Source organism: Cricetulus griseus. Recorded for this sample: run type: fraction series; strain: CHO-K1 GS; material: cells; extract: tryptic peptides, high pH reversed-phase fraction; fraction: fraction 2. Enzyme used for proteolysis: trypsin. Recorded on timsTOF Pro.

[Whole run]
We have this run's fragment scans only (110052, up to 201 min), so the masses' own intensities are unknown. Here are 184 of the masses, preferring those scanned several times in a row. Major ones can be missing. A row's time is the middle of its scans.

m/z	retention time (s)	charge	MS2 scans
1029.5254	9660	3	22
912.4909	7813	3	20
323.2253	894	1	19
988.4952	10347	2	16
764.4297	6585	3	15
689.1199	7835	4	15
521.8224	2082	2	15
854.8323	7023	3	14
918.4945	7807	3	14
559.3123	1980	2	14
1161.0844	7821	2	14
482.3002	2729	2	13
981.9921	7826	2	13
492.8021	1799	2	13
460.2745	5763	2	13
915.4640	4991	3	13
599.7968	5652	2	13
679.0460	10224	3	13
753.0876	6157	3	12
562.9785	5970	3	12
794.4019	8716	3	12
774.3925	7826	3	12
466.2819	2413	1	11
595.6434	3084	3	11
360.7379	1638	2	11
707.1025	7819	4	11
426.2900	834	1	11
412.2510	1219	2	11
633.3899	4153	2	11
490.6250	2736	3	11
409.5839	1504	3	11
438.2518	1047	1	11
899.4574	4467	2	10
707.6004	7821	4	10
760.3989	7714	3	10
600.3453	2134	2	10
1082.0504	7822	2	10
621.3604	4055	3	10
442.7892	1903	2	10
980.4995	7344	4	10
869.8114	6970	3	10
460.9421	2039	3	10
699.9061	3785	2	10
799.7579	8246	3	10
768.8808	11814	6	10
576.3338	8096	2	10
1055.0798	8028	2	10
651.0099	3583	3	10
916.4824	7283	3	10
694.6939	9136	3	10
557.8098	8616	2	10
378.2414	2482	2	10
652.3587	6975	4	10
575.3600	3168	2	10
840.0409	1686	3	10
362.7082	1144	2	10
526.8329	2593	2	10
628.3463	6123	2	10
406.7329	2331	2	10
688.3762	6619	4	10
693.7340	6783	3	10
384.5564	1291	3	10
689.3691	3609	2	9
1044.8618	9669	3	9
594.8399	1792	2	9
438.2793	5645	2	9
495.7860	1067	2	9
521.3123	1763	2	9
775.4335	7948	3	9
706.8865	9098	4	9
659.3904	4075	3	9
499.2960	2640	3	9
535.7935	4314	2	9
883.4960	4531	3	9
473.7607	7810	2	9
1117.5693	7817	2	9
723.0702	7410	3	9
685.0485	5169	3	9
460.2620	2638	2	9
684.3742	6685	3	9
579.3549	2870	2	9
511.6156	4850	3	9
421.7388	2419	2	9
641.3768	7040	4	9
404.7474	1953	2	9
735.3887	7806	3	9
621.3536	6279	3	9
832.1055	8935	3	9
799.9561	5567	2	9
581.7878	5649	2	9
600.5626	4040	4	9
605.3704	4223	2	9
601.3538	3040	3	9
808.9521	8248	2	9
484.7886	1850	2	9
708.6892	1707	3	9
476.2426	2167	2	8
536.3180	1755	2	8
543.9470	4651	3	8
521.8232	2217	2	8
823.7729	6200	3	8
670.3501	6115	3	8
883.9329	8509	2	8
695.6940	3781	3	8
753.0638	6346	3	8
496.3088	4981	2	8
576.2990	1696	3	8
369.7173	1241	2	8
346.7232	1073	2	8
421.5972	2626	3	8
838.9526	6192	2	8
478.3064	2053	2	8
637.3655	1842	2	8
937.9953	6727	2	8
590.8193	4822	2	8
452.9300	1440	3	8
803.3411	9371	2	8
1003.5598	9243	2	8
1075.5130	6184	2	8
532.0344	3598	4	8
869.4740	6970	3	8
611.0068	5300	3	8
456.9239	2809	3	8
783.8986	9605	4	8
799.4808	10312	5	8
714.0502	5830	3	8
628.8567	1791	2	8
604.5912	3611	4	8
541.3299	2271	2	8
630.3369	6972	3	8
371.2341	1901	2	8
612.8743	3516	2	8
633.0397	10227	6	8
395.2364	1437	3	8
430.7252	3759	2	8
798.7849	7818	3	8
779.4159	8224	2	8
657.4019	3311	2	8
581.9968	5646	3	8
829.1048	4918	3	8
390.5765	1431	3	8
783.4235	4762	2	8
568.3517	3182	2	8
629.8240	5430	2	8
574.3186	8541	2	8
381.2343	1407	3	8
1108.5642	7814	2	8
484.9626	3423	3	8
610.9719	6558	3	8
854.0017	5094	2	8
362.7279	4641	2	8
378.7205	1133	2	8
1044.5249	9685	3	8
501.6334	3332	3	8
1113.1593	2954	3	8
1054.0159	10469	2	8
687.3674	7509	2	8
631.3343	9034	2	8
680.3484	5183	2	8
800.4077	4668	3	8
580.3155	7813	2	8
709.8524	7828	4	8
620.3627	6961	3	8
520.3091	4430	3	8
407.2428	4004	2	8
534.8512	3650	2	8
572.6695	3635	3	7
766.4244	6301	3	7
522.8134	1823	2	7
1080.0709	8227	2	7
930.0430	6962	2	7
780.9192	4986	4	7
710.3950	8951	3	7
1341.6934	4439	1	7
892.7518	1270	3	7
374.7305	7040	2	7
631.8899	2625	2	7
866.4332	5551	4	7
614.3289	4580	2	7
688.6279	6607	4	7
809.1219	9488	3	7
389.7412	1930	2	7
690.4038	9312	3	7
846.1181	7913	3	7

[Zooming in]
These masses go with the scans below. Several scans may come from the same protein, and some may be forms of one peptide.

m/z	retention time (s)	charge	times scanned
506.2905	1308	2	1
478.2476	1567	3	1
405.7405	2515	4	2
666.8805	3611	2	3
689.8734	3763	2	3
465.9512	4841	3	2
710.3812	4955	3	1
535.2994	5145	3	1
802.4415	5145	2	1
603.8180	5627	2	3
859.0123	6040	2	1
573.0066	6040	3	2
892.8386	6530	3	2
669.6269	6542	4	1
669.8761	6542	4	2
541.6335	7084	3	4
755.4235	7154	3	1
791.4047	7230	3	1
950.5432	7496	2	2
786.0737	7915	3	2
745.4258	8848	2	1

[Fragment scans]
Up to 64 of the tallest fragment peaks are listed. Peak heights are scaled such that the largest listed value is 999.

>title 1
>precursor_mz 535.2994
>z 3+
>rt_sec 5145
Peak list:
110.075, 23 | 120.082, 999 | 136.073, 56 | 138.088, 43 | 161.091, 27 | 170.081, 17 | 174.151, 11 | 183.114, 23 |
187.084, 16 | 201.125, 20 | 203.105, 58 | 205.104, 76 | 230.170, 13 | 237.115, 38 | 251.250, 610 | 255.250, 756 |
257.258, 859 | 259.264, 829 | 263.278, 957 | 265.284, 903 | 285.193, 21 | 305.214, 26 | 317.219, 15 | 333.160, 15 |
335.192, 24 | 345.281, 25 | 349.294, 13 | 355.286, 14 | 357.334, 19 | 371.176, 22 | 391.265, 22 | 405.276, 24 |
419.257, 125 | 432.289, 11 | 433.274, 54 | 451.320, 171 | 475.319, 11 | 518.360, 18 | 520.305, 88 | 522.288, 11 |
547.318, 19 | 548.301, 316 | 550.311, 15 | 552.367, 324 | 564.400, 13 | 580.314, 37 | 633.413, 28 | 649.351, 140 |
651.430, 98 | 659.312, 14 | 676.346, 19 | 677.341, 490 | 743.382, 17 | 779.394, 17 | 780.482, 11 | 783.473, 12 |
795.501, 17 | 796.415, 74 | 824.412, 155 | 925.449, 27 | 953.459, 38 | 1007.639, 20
Peak labels: 120.082 imm F | 305.214 whole tag | 317.219 y(3)-H2O^2 | 391.265 a(1) | 419.257 b(1) | 451.320 y(1) | 520.305 a(2) | 548.301 b(2) | 552.367 y(2) | 649.351 a(3) | 651.430 y(3) | 677.341 b(3) | 780.482 y(4) | 796.415 a(4) | 824.412 b(4) | 953.459 b(5)
Rank 1: [TMTpro]-NEEFEVTK[TMTpro]
Certainty: 0.99
Alternative assignments: none

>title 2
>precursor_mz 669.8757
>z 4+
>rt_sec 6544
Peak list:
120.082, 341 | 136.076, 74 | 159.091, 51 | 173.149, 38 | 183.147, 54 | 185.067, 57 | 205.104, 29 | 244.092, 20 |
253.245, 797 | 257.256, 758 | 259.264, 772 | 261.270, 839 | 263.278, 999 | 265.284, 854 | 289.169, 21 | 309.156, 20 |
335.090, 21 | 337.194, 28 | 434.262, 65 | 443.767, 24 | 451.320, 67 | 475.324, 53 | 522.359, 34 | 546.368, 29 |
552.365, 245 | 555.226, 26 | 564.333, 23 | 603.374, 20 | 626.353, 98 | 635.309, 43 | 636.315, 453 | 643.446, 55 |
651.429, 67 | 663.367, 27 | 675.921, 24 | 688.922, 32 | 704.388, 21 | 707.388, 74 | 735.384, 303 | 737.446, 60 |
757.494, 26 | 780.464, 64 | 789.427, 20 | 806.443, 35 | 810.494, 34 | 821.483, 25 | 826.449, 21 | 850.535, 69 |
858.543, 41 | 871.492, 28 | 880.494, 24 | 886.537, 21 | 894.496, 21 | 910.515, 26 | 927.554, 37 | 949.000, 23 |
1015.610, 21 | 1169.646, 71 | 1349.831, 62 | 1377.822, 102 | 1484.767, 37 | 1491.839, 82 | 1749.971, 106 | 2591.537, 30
Relative to scan 1, the neutral mass is about 1072.60 Da heavier. Recurring here: scan 1's y(1), y(2), y(3) and y(4). Shifted by that mass: that scan's b(1) to 1491.839 (b(8) here), b(3) to 1749.971 (b(10) here).
Peak labels: 120.082 imm F | 434.262 b(1) | 451.320 y(1) | 552.365 y(2) | 636.315 b(3) | 643.446 int(PLK[TMTpro]) | 651.429 y(3) | 707.388 a(4) | 735.384 b(4) | 737.446 b(8)-H2O^2 | 780.464 y(4) | 910.515 y(5)-NH3 | 927.554 y(5) | 949.000 b(11)^2 | 1349.831 a(7) | 1377.822 b(7) | 1491.839 b(8) | 1749.971 b(10)
Rank 1: [TMTpro]-ESDVPLK[TMTpro]NEEFEVTK[TMTpro]
Certainty: 0.99
Alternative assignments: none

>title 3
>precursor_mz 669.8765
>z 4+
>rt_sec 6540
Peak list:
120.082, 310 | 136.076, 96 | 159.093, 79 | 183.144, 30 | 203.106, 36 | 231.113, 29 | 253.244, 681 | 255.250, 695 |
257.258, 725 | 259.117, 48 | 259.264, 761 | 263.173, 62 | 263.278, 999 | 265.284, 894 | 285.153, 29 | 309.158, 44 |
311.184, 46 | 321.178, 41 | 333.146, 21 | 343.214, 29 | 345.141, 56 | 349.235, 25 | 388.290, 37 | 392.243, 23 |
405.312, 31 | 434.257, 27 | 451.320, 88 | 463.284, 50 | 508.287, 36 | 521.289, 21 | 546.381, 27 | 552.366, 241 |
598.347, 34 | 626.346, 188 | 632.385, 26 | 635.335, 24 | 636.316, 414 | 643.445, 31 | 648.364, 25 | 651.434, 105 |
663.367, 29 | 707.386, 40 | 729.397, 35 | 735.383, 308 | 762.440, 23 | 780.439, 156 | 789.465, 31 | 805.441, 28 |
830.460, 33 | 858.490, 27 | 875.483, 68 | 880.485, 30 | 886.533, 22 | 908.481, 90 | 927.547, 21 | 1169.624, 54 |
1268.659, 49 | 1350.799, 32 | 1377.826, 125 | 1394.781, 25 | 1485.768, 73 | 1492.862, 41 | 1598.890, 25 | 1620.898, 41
The same precursor as scan 2 and at about the same time. Recurring here: scan 2's b(1), b(3), b(4), b(7), y(1), y(2), y(3) and y(5).
Peak labels: 120.082 imm F | 434.257 b(1) | 451.320 y(1) | 521.289 b(2) | 552.366 y(2) | 636.316 b(3) | 643.445 int(PLK[TMTpro]) | 651.434 y(3) | 707.386 a(4) | 735.383 b(4) | 805.441 int(K[TMTpro]NEE) | 875.483 b(10)^2 | 886.533 int(PLK[TMTpro]NE) | 927.547 y(5) | 1377.826 b(7) | 1620.898 b(9)
Rank 1: [TMTpro]-ESDVPLK[TMTpro]NEEFEVTK[TMTpro]
Certainty: 0.99
Alternative assignments: none

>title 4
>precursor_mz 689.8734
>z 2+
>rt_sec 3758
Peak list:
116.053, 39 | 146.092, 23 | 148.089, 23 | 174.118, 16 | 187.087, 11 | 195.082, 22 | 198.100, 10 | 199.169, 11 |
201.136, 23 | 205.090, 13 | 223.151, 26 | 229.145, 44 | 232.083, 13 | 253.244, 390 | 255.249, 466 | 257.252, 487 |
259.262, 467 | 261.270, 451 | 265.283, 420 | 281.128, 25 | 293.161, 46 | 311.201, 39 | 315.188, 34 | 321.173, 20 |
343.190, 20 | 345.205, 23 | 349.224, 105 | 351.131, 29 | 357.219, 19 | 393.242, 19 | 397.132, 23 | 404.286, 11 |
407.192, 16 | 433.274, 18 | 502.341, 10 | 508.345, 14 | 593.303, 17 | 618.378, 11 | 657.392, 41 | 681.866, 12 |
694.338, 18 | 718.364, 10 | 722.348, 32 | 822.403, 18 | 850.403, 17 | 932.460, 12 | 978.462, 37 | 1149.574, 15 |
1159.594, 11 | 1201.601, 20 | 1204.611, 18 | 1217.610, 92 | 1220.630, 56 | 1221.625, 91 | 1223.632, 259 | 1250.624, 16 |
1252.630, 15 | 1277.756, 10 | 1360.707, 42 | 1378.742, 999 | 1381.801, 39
Peak labels: 433.274 b(2) | 593.303 b(3) | 657.392 y(5) | 722.348 b(4) | 822.403 a(5) | 850.403 b(5) | 978.462 b(6) | 1204.611 b(8) | 1378.742 parent
Rank 1: [TMTpro]-GAC[Carbamidomethyl]EQQILR
Certainty: 0.90
Alternative assignments: none

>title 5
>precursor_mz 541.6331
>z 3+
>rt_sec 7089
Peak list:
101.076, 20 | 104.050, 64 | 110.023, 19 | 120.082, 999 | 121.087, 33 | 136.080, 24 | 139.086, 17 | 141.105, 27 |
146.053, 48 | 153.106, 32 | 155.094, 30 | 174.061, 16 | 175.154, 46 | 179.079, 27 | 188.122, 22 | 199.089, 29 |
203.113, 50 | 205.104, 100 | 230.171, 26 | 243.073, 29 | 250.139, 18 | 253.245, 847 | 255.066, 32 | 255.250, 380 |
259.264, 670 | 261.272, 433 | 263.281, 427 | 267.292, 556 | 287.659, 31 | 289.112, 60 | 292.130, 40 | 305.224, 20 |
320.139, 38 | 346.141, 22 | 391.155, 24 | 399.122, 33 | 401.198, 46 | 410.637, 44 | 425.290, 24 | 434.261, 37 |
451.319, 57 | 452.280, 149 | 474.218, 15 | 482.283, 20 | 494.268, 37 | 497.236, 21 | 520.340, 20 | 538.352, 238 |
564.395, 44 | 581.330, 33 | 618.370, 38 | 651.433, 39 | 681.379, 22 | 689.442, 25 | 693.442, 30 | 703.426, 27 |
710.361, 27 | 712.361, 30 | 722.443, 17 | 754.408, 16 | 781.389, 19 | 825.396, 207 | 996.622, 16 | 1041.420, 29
Peak labels: 120.082 imm F | 121.087 imm F M+1 | 451.319 y(1) | 452.280 b(1) | 520.340 y(2)-H2O | 538.352 y(2) | 581.330 b(2) | 651.433 y(3) | 710.361 b(3) | 825.396 b(4)
Rank 1: [TMTpro]-FEEDFISK[TMTpro]
Certainty: 0.99
Alternative assignments: none

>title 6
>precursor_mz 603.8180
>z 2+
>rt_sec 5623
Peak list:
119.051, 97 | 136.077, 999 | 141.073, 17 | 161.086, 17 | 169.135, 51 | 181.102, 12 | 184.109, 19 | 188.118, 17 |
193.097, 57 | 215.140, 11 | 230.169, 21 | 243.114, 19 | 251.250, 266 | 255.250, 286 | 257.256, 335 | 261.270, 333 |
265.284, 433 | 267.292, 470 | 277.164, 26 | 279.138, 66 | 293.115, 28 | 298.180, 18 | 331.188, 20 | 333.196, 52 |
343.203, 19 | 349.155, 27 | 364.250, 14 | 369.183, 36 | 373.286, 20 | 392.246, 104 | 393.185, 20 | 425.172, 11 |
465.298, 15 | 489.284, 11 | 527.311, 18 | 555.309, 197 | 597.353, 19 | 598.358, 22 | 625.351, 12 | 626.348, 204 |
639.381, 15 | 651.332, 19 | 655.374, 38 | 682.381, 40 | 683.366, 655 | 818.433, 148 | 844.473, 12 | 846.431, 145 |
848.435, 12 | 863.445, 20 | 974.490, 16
Peak labels: 136.077 imm Y | 215.140 y(2)-H2O | 364.250 a(1) | 392.246 b(1) | 527.311 a(2) | 555.309 b(2) | 626.348 b(3) | 655.374 a(4) | 683.366 b(4) | 818.433 a(5) | 846.431 b(5) | 974.490 b(6)
Rank 1: [TMTpro]-SYAGYQTL
Certainty: 0.95
Alternative assignments: none

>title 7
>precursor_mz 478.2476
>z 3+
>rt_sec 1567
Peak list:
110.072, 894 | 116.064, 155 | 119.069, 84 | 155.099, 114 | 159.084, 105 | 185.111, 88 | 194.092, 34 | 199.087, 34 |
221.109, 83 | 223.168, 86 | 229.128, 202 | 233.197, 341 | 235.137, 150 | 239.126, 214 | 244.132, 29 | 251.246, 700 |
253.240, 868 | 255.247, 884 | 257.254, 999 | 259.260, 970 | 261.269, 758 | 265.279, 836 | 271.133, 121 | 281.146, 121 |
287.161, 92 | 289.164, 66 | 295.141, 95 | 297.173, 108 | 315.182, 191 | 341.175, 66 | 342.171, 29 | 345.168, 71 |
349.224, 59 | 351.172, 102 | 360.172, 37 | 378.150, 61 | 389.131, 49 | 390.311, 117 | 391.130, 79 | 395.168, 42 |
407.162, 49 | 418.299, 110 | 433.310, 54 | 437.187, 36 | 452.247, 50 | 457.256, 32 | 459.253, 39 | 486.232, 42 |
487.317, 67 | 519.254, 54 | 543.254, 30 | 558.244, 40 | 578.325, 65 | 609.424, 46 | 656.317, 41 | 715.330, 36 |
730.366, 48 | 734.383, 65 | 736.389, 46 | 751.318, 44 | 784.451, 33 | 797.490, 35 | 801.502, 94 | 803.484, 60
Peak labels: 110.072 imm H | 390.311 a(1) | 418.299 b(1) | 519.254 y(4) | 578.325 b(2) | 656.317 y(5)
Rank 1: [TMTpro]-IC[Carbamidomethyl]AQHEQSR
Certainty: 0.90
Alternative assignments: none

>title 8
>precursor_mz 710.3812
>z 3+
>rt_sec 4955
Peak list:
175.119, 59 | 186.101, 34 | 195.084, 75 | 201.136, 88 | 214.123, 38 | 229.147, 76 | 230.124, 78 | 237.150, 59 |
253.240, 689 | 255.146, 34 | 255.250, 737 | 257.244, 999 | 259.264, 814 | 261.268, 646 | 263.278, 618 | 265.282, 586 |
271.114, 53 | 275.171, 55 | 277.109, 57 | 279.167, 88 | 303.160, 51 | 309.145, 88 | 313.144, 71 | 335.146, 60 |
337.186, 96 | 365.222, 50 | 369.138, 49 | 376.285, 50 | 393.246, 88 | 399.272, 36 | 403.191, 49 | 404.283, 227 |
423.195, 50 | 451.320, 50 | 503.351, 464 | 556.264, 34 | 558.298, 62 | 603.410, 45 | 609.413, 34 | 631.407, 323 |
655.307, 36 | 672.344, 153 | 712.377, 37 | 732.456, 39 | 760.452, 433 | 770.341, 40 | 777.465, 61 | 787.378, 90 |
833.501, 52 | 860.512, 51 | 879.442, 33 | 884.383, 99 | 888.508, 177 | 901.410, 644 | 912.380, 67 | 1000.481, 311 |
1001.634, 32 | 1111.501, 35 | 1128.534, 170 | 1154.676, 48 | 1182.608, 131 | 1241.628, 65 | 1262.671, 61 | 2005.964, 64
Peak labels: 175.119 y(1) | 255.146 y(2)-NH3 | 376.285 a(1) | 404.283 b(1) | 503.351 b(2) | 556.264 y(10)-NH3^2 | 558.298 y(5) | 603.410 a(3) | 631.407 b(3) | 655.307 y(6)-NH3 | 672.344 y(6) | 732.456 a(4) | 760.452 b(4) | 770.341 y(7)-NH3 | 787.378 y(7) | 860.512 a(5) | 884.383 y(8)-NH3 | 888.508 b(5) | 901.410 y(8) | 1000.481 y(9) | 1111.501 y(10)-NH3 | 1128.534 y(10) | 1241.628 y(11)
Rank 1: [TMTpro]-VVQEQLQVNDNTQGPR
Certainty: 0.99
Alternative assignments: none

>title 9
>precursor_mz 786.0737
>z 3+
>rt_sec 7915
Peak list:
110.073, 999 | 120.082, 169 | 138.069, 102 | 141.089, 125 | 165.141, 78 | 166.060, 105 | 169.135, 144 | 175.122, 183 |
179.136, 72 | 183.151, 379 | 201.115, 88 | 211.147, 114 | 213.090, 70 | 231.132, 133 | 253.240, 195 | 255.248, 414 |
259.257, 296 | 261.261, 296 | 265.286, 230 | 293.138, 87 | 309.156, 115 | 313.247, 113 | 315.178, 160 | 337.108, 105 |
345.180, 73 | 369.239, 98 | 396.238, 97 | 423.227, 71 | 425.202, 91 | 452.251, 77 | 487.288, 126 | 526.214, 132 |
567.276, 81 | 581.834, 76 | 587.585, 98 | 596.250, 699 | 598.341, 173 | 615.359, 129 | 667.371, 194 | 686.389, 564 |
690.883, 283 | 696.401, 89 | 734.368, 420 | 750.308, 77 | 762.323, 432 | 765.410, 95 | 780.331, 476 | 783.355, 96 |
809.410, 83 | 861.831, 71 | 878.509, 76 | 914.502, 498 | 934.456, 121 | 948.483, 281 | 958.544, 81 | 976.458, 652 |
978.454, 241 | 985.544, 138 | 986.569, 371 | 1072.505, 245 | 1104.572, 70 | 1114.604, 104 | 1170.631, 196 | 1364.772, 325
Peak labels: 110.073 imm H | 175.122 y(1) | 596.250 b(5) | 598.341 y(5)-NH3 | 615.359 y(5) | 686.389 y(6) | 690.883 y(13)^2 | 762.323 b(7)-H2O | 780.331 b(7) | 914.502 y(8) | 976.458 b(9) | 985.544 y(9) | 1170.631 y(11)
Rank 1: [Acetyl]-MDHVAPSPVPLGQAEVAQALQR
Certainty: 0.90
Alternative assignments: none

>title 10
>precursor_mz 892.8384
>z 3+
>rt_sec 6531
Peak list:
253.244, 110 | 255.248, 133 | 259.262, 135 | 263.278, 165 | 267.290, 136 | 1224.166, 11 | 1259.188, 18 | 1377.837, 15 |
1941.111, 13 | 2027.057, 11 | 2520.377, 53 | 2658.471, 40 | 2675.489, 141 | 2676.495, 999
Peak labels: 1377.837 b(7) | 2676.495 parent
Rank 1: [TMTpro]-ESDVPLK[TMTpro]NEEFEVTK[TMTpro]
Certainty: 0.60
Alternative assignments: [TMTpro]-ELGK[TMTpro]M[Oxidation]MREQQQIEK[TMTpro] (0.10)

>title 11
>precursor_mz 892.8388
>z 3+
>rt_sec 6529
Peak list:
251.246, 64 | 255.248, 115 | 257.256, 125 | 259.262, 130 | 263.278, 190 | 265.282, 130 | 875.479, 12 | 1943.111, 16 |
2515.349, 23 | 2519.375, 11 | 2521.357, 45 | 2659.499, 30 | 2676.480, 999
Peak labels: 875.479 b(10)^2 | 2676.480 parent
Rank 1: [TMTpro]-ESDVPLK[TMTpro]NEEFEVTK[TMTpro]
Certainty: 0.60
Alternative assignments: none

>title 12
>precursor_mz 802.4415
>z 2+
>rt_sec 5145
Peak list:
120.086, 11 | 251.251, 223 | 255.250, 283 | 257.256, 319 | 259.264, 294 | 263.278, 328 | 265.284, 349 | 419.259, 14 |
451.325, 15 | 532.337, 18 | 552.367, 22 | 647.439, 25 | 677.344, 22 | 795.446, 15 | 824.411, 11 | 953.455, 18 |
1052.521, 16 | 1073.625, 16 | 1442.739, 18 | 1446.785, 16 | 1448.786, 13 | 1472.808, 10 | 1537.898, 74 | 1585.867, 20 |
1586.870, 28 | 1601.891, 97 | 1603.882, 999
The same neutral mass as scan 1, at another charge and at about the same time. The peaks in common include scan 1's b(1), b(3), b(4), b(5), y(1) and y(2).
Peak labels: 419.259 b(1) | 451.325 y(1) | 552.367 y(2) | 677.344 b(3) | 824.411 b(4) | 953.455 b(5) | 1052.521 b(6) | 1603.882 parent
Rank 1: [TMTpro]-NEEFEVTK[TMTpro]
Certainty: 0.90
Alternative assignments: none

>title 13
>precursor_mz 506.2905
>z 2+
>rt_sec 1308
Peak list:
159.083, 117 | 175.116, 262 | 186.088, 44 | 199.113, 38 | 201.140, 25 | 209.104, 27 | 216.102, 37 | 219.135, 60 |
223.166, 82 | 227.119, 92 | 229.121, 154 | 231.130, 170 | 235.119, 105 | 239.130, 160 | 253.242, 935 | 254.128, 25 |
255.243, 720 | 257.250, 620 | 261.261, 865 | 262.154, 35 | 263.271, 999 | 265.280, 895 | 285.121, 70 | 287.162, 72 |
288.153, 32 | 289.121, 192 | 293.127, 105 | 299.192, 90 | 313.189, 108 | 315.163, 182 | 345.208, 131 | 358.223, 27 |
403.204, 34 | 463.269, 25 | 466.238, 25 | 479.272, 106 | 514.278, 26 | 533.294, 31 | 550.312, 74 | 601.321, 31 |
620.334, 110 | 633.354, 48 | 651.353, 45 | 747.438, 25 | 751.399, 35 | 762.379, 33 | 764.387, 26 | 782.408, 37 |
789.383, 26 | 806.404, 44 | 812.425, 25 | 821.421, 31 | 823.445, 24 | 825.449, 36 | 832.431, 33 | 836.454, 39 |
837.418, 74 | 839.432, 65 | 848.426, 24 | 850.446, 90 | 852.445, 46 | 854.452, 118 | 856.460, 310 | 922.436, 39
Peak labels: 175.116 y(1) | 262.154 y(2) | 479.272 b(2) | 533.294 y(5) | 550.312 b(3) | 620.334 y(6) | 633.354 b(4)-H2O | 651.353 b(4)
Rank 1: [TMTpro]-SSATVSR
Certainty: 0.75
Alternative assignments: none

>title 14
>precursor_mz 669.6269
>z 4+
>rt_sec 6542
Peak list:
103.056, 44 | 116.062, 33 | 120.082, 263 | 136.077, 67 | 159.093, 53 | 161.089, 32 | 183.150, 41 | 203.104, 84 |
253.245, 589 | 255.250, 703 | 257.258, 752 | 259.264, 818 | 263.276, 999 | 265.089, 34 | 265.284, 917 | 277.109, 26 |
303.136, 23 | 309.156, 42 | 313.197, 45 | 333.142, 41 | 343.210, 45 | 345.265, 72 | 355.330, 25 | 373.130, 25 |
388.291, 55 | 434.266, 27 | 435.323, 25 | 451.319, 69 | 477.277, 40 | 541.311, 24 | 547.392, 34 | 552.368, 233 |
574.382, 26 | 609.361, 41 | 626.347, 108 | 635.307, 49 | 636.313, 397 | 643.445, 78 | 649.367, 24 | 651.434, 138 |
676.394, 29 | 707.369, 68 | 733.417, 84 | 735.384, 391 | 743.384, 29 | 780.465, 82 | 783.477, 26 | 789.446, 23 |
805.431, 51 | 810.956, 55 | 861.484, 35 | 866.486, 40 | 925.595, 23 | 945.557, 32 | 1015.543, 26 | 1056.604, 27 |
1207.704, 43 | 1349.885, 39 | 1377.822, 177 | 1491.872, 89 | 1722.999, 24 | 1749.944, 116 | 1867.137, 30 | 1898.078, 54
Relative to scan 1, this peptide measures about 1071.60 Da heavier. Shared peaks include that scan's y(1), y(2), y(3) and y(4).
Peak labels: 120.082 imm F | 451.319 y(1) | 552.368 y(2) | 651.434 y(3) | 780.465 y(4) | 866.486 y(9)^2 | 1056.604 y(6)
Rank 1: [TMTpro]-QSDVPLK[TMTpro]NEEFEVTK[TMTpro]
Certainty: 0.55
Alternative assignments: none

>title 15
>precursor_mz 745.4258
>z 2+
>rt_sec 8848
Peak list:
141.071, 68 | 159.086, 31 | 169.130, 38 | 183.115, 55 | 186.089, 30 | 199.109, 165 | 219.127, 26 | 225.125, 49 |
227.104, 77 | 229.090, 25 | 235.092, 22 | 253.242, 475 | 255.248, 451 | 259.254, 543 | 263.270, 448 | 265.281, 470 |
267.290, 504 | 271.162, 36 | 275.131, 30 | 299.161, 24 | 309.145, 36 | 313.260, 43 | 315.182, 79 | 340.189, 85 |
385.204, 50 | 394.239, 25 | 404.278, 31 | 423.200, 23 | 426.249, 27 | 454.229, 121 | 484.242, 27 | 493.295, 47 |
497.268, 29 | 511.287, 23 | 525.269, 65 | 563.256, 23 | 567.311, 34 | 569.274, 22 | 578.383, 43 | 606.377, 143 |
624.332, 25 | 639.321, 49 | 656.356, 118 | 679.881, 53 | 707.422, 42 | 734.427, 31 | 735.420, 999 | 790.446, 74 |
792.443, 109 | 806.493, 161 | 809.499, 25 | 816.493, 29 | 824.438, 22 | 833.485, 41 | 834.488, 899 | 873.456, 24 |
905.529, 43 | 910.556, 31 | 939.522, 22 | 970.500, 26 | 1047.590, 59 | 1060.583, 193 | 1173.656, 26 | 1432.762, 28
Peak labels: 340.189 int(PEI) | 454.229 int(PEIN) | 493.295 b(2) | 525.269 int(PEINA) | 578.383 a(3) | 606.377 b(3) | 656.356 y(6) | 707.422 a(4) | 735.420 b(4) | 806.493 a(5) | 834.488 b(5) | 1060.583 b(7)
Rank 1: [TMTpro]-TSLEVPEINAL
Certainty: 0.99
Alternative assignments: none

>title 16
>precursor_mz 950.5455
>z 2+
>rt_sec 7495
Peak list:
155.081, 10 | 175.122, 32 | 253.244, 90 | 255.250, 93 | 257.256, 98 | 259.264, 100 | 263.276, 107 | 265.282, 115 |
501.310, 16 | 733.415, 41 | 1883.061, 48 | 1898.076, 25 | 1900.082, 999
Peak labels: 175.122 y(1) | 501.310 y(4) | 733.415 b(4) | 1900.082 parent
Rank 1: [TMTpro]-NLNSPVLLEDNVIR
Certainty: 0.60
Alternative assignments: none

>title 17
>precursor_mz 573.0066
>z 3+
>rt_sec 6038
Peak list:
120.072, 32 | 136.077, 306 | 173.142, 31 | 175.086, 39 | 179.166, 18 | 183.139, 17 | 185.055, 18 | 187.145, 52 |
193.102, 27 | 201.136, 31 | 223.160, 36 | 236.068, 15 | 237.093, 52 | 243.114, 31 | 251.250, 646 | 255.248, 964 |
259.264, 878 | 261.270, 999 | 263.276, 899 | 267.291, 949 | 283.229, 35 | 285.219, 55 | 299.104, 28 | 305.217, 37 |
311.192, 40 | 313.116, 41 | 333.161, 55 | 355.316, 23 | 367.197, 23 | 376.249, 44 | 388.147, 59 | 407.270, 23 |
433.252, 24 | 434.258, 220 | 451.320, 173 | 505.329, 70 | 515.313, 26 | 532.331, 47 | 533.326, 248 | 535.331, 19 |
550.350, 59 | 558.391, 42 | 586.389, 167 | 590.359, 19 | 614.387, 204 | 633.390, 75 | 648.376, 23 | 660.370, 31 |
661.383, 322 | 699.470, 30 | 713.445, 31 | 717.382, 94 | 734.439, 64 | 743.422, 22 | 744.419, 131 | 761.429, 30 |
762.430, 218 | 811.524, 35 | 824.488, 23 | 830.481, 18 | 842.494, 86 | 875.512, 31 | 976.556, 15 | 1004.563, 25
Peak labels: 136.077 imm Y | 305.217 whole tag | 434.258 b(1) | 451.320 y(1) | 505.329 a(2) | 515.313 b(2)-H2O | 533.326 b(2) | 614.387 y(2) | 633.390 a(3) | 661.383 b(3) | 713.445 y(3) | 734.439 a(4) | 744.419 b(4)-H2O | 762.430 b(4) | 824.488 y(4)-H2O | 842.494 y(4) | 875.512 b(5) | 1004.563 b(6)
Rank 1: [TMTpro]-EVQTIEVYK[TMTpro]
Certainty: 0.99
Alternative assignments: none

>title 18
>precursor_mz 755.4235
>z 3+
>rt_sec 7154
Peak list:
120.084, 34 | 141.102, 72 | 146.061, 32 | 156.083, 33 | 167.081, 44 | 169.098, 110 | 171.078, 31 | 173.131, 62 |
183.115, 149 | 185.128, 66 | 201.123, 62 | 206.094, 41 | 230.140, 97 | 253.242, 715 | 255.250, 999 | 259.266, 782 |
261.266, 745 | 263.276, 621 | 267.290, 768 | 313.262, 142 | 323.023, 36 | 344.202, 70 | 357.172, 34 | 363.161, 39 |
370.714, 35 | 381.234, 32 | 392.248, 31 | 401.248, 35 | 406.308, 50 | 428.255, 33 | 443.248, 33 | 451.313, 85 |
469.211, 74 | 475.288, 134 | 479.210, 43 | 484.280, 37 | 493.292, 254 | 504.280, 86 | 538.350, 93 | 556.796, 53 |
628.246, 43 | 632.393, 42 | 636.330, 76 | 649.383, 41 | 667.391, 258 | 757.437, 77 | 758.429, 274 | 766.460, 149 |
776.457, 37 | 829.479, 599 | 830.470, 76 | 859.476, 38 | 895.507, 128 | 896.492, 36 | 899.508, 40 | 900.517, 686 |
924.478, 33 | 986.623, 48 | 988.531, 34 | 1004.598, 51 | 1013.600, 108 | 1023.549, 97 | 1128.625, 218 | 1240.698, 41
Peak labels: 392.248 b(1) | 451.313 y(1) | 475.288 b(2)-H2O | 493.292 b(2) | 538.350 y(2) | 649.383 y(3)-H2O | 667.391 y(3) | 758.429 b(5) | 766.460 y(4) | 829.479 b(6) | 895.507 y(5) | 900.517 b(7) | 1013.600 b(8) | 1023.549 y(6) | 1128.625 b(9)
Rank 1: [TMTpro]-STPPAAALDLQEVESK[TMTpro]
Certainty: 0.99
Alternative assignments: none

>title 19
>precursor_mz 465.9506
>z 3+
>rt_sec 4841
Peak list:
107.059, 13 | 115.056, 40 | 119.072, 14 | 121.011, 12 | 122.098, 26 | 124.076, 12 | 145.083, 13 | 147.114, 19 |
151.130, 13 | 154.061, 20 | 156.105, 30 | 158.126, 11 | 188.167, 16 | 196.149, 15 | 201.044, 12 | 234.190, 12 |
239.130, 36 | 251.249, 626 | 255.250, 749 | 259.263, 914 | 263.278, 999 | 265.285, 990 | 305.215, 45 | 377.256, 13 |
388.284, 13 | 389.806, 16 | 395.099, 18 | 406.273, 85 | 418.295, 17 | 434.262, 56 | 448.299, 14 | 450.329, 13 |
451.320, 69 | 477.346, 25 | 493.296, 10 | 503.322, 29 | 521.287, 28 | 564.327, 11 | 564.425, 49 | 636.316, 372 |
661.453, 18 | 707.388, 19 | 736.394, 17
Relative to scan 2, the neutral mass is about 1280.64 Da lighter. Recurring here: that scan's b(1), b(3) and y(1).
Peak labels: 305.215 whole tag | 434.262 b(1) | 451.320 y(1) | 493.296 a(2) | 521.287 b(2) | 636.316 b(3) | 661.453 y(3)
Rank 1: [TMTpro]-ESDVPLK[TMTpro]
Certainty: 0.90
Alternative assignments: none

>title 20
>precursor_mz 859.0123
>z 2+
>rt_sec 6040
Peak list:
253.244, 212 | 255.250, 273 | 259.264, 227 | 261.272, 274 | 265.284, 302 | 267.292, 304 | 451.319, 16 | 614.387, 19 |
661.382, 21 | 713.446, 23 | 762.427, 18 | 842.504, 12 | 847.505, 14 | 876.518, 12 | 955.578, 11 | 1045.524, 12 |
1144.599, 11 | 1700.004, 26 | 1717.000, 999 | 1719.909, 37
Same neutral mass as scan 17, at another charge and at about the same time. Recurring here: scan 17's b(3), b(4), y(1), y(2), y(3) and y(4).
Peak labels: 451.319 y(1) | 614.387 y(2) | 661.382 b(3) | 713.446 y(3) | 762.427 b(4) | 842.504 y(4) | 955.578 y(5) | 1717.000 parent
Rank 1: [TMTpro]-EVQTIEVYK[TMTpro]
Certainty: 0.90
Alternative assignments: none

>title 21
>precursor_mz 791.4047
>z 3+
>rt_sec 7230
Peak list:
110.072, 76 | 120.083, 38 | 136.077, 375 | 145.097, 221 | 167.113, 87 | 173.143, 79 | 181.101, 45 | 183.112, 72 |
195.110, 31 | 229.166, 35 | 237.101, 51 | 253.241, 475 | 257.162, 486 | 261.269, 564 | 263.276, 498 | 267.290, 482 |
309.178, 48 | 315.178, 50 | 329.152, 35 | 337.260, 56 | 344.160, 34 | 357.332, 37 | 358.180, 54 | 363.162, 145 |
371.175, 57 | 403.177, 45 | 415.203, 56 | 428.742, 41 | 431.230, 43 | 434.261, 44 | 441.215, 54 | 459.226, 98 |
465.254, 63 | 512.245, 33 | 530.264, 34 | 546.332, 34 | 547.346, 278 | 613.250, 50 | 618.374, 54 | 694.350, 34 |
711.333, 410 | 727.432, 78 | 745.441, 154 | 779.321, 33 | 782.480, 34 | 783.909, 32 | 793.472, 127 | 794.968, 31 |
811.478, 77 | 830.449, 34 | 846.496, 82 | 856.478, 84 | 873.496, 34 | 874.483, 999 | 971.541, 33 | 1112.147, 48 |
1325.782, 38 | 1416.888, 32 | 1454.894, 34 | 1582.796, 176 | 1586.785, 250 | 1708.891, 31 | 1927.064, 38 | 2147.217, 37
Peak labels: 110.072 imm H | 694.350 b(13)^2
Rank 1: [Acetyl]-M[Oxidation]DHVAPSPVPLGQAEVAQALQR
Certainty: 0.60
Alternative assignments: [TMTpro]-PESATMHRSLPTTSYFSR (0.15)

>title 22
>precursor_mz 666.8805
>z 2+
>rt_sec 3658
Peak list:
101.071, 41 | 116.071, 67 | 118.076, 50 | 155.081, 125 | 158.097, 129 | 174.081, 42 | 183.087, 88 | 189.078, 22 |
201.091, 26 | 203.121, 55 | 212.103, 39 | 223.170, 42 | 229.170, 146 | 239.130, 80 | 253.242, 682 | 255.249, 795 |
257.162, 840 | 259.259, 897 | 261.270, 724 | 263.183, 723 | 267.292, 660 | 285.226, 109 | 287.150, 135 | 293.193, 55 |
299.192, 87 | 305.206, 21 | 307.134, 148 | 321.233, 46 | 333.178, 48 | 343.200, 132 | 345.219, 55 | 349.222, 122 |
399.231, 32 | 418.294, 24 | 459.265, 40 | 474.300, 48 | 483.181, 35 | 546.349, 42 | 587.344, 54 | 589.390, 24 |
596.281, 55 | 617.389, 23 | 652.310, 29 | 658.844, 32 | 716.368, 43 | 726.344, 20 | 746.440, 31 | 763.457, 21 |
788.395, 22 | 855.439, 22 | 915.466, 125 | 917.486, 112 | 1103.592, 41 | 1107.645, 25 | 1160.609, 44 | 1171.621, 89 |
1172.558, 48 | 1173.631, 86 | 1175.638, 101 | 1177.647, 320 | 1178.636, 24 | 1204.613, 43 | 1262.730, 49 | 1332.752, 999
Peak labels: 101.071 imm Q | 399.231 y(3)-NH3 | 418.294 b(1) | 546.349 b(2) | 589.390 a(3) | 617.389 b(3) | 716.368 y(6) | 746.440 b(4) | 915.466 y(8) | 917.486 b(6) | 1332.752 parent
Rank 1: [TMTpro]-IQAENGLQR
Certainty: 0.90
Alternative assignments: none

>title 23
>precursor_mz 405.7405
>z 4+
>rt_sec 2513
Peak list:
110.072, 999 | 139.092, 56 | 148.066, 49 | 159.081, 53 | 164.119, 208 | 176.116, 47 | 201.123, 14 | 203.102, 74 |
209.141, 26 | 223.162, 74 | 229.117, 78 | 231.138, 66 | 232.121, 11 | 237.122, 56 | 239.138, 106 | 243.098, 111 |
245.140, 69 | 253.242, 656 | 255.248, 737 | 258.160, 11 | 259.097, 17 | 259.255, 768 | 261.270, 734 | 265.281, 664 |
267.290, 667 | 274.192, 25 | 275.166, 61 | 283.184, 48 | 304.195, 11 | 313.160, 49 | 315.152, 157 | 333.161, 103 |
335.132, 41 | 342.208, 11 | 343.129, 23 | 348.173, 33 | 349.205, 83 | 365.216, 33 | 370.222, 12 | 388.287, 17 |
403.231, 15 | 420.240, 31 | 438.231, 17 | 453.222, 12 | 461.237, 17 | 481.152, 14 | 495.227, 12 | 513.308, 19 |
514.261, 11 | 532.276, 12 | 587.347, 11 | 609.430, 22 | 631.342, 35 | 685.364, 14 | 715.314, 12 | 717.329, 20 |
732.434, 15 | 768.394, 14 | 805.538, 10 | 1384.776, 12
Peak labels: 110.072 imm H | 274.192 y(2) | 403.231 y(3) | 420.240 b(1) | 514.261 y(4)-H2O | 532.276 y(4) | 631.342 y(5) | 768.394 y(6)
Rank 1: [TMTpro]-DK[TMTpro]HVEEVR
Certainty: 0.99
Alternative assignments: none

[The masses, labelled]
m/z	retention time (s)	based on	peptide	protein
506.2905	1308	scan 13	[TMTpro]-SSATVSR (uncertain)	Snx18, if the peptide is right
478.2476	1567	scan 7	[TMTpro]-IC[Carbamidomethyl]AQHEQSR	1-alkyl-2-acetylglycerophosphocholine esterase (A0A061IHN3)
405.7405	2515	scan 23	[TMTpro]-DK[TMTpro]HVEEVR	1-alkyl-2-acetylglycerophosphocholine esterase (A0A061IHN3)
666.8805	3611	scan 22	[TMTpro]-IQAENGLQR	Syne3
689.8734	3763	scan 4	[TMTpro]-GAC[Carbamidomethyl]EQQILR	Syne3
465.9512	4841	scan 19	[TMTpro]-ESDVPLK[TMTpro]	Mydgf
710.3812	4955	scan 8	[TMTpro]-VVQEQLQVNDNTQGPR	Syne3
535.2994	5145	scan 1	[TMTpro]-NEEFEVTK[TMTpro]	Mydgf
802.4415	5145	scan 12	[TMTpro]-NEEFEVTK[TMTpro]	Mydgf
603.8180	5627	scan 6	[TMTpro]-SYAGYQTL	Lysosome-associated membrane glycoprotein 2 (A0A8C2MYM9)
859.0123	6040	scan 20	[TMTpro]-EVQTIEVYK[TMTpro]	Thoc6
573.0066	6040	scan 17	[TMTpro]-EVQTIEVYK[TMTpro]	Thoc6
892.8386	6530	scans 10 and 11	[TMTpro]-ESDVPLK[TMTpro]NEEFEVTK[TMTpro] (uncertain)	Mydgf, if the peptide is right
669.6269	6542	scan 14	[TMTpro]-QSDVPLK[TMTpro]NEEFEVTK[TMTpro] (uncertain)	a variant or close relative of Mydgf, if the peptide is right
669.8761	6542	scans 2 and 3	[TMTpro]-ESDVPLK[TMTpro]NEEFEVTK[TMTpro]	Mydgf
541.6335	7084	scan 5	[TMTpro]-FEEDFISK[TMTpro]	Snx18
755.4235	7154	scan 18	[TMTpro]-STPPAAALDLQEVESK[TMTpro]	Snx18
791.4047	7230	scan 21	[Acetyl]-M[Oxidation]DHVAPSPVPLGQAEVAQALQR (uncertain)	Thoc6, if the peptide is right
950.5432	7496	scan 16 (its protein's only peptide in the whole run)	[TMTpro]-NLNSPVLLEDNVIR (uncertain)	Pigg, if the peptide is right (rests on one peptide)
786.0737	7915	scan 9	[Acetyl]-MDHVAPSPVPLGQAEVAQALQR	Thoc6
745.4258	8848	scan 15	[TMTpro]-TSLEVPEINAL	Thoc6

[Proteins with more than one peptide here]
- Scans 1, 2, 3, 12 and 19: 3 peptides of Myeloid-derived growth factor isoform X1 (Mydgf, A0A9J7G267). These scans cover residues 124-138 of its 171 residues. Scans 10, 11 and 14 may belong here too.
- Scans 4, 8 and 22: 3 peptides of Nesprin-3 (Syne3, G3HZ73). These scans cover residues 22-37, 331-339 and 570-578 of its 975 residues.
- Scans 5 and 18: 2 peptides of Sorting nexin (Snx18, A0A8C2MLM1). These scans cover residues 336-343 and 404-419 of its 616 residues. Scan 13 may belong here too.
- Scans 7 and 23: 2 peptides of 1-alkyl-2-acetylglycerophosphocholine esterase (H671_2g6450, A0A061IHN3). These scans cover residues 320-328 and 595-602 of its 617 residues.
- Scans 9, 15, 17 and 20: 3 peptides of THO complex subunit 6 homolog (Thoc6, G3I021). These scans cover residues 1-22, 122-132 and 202-210 of its 341 residues. Scan 21 may belong here too.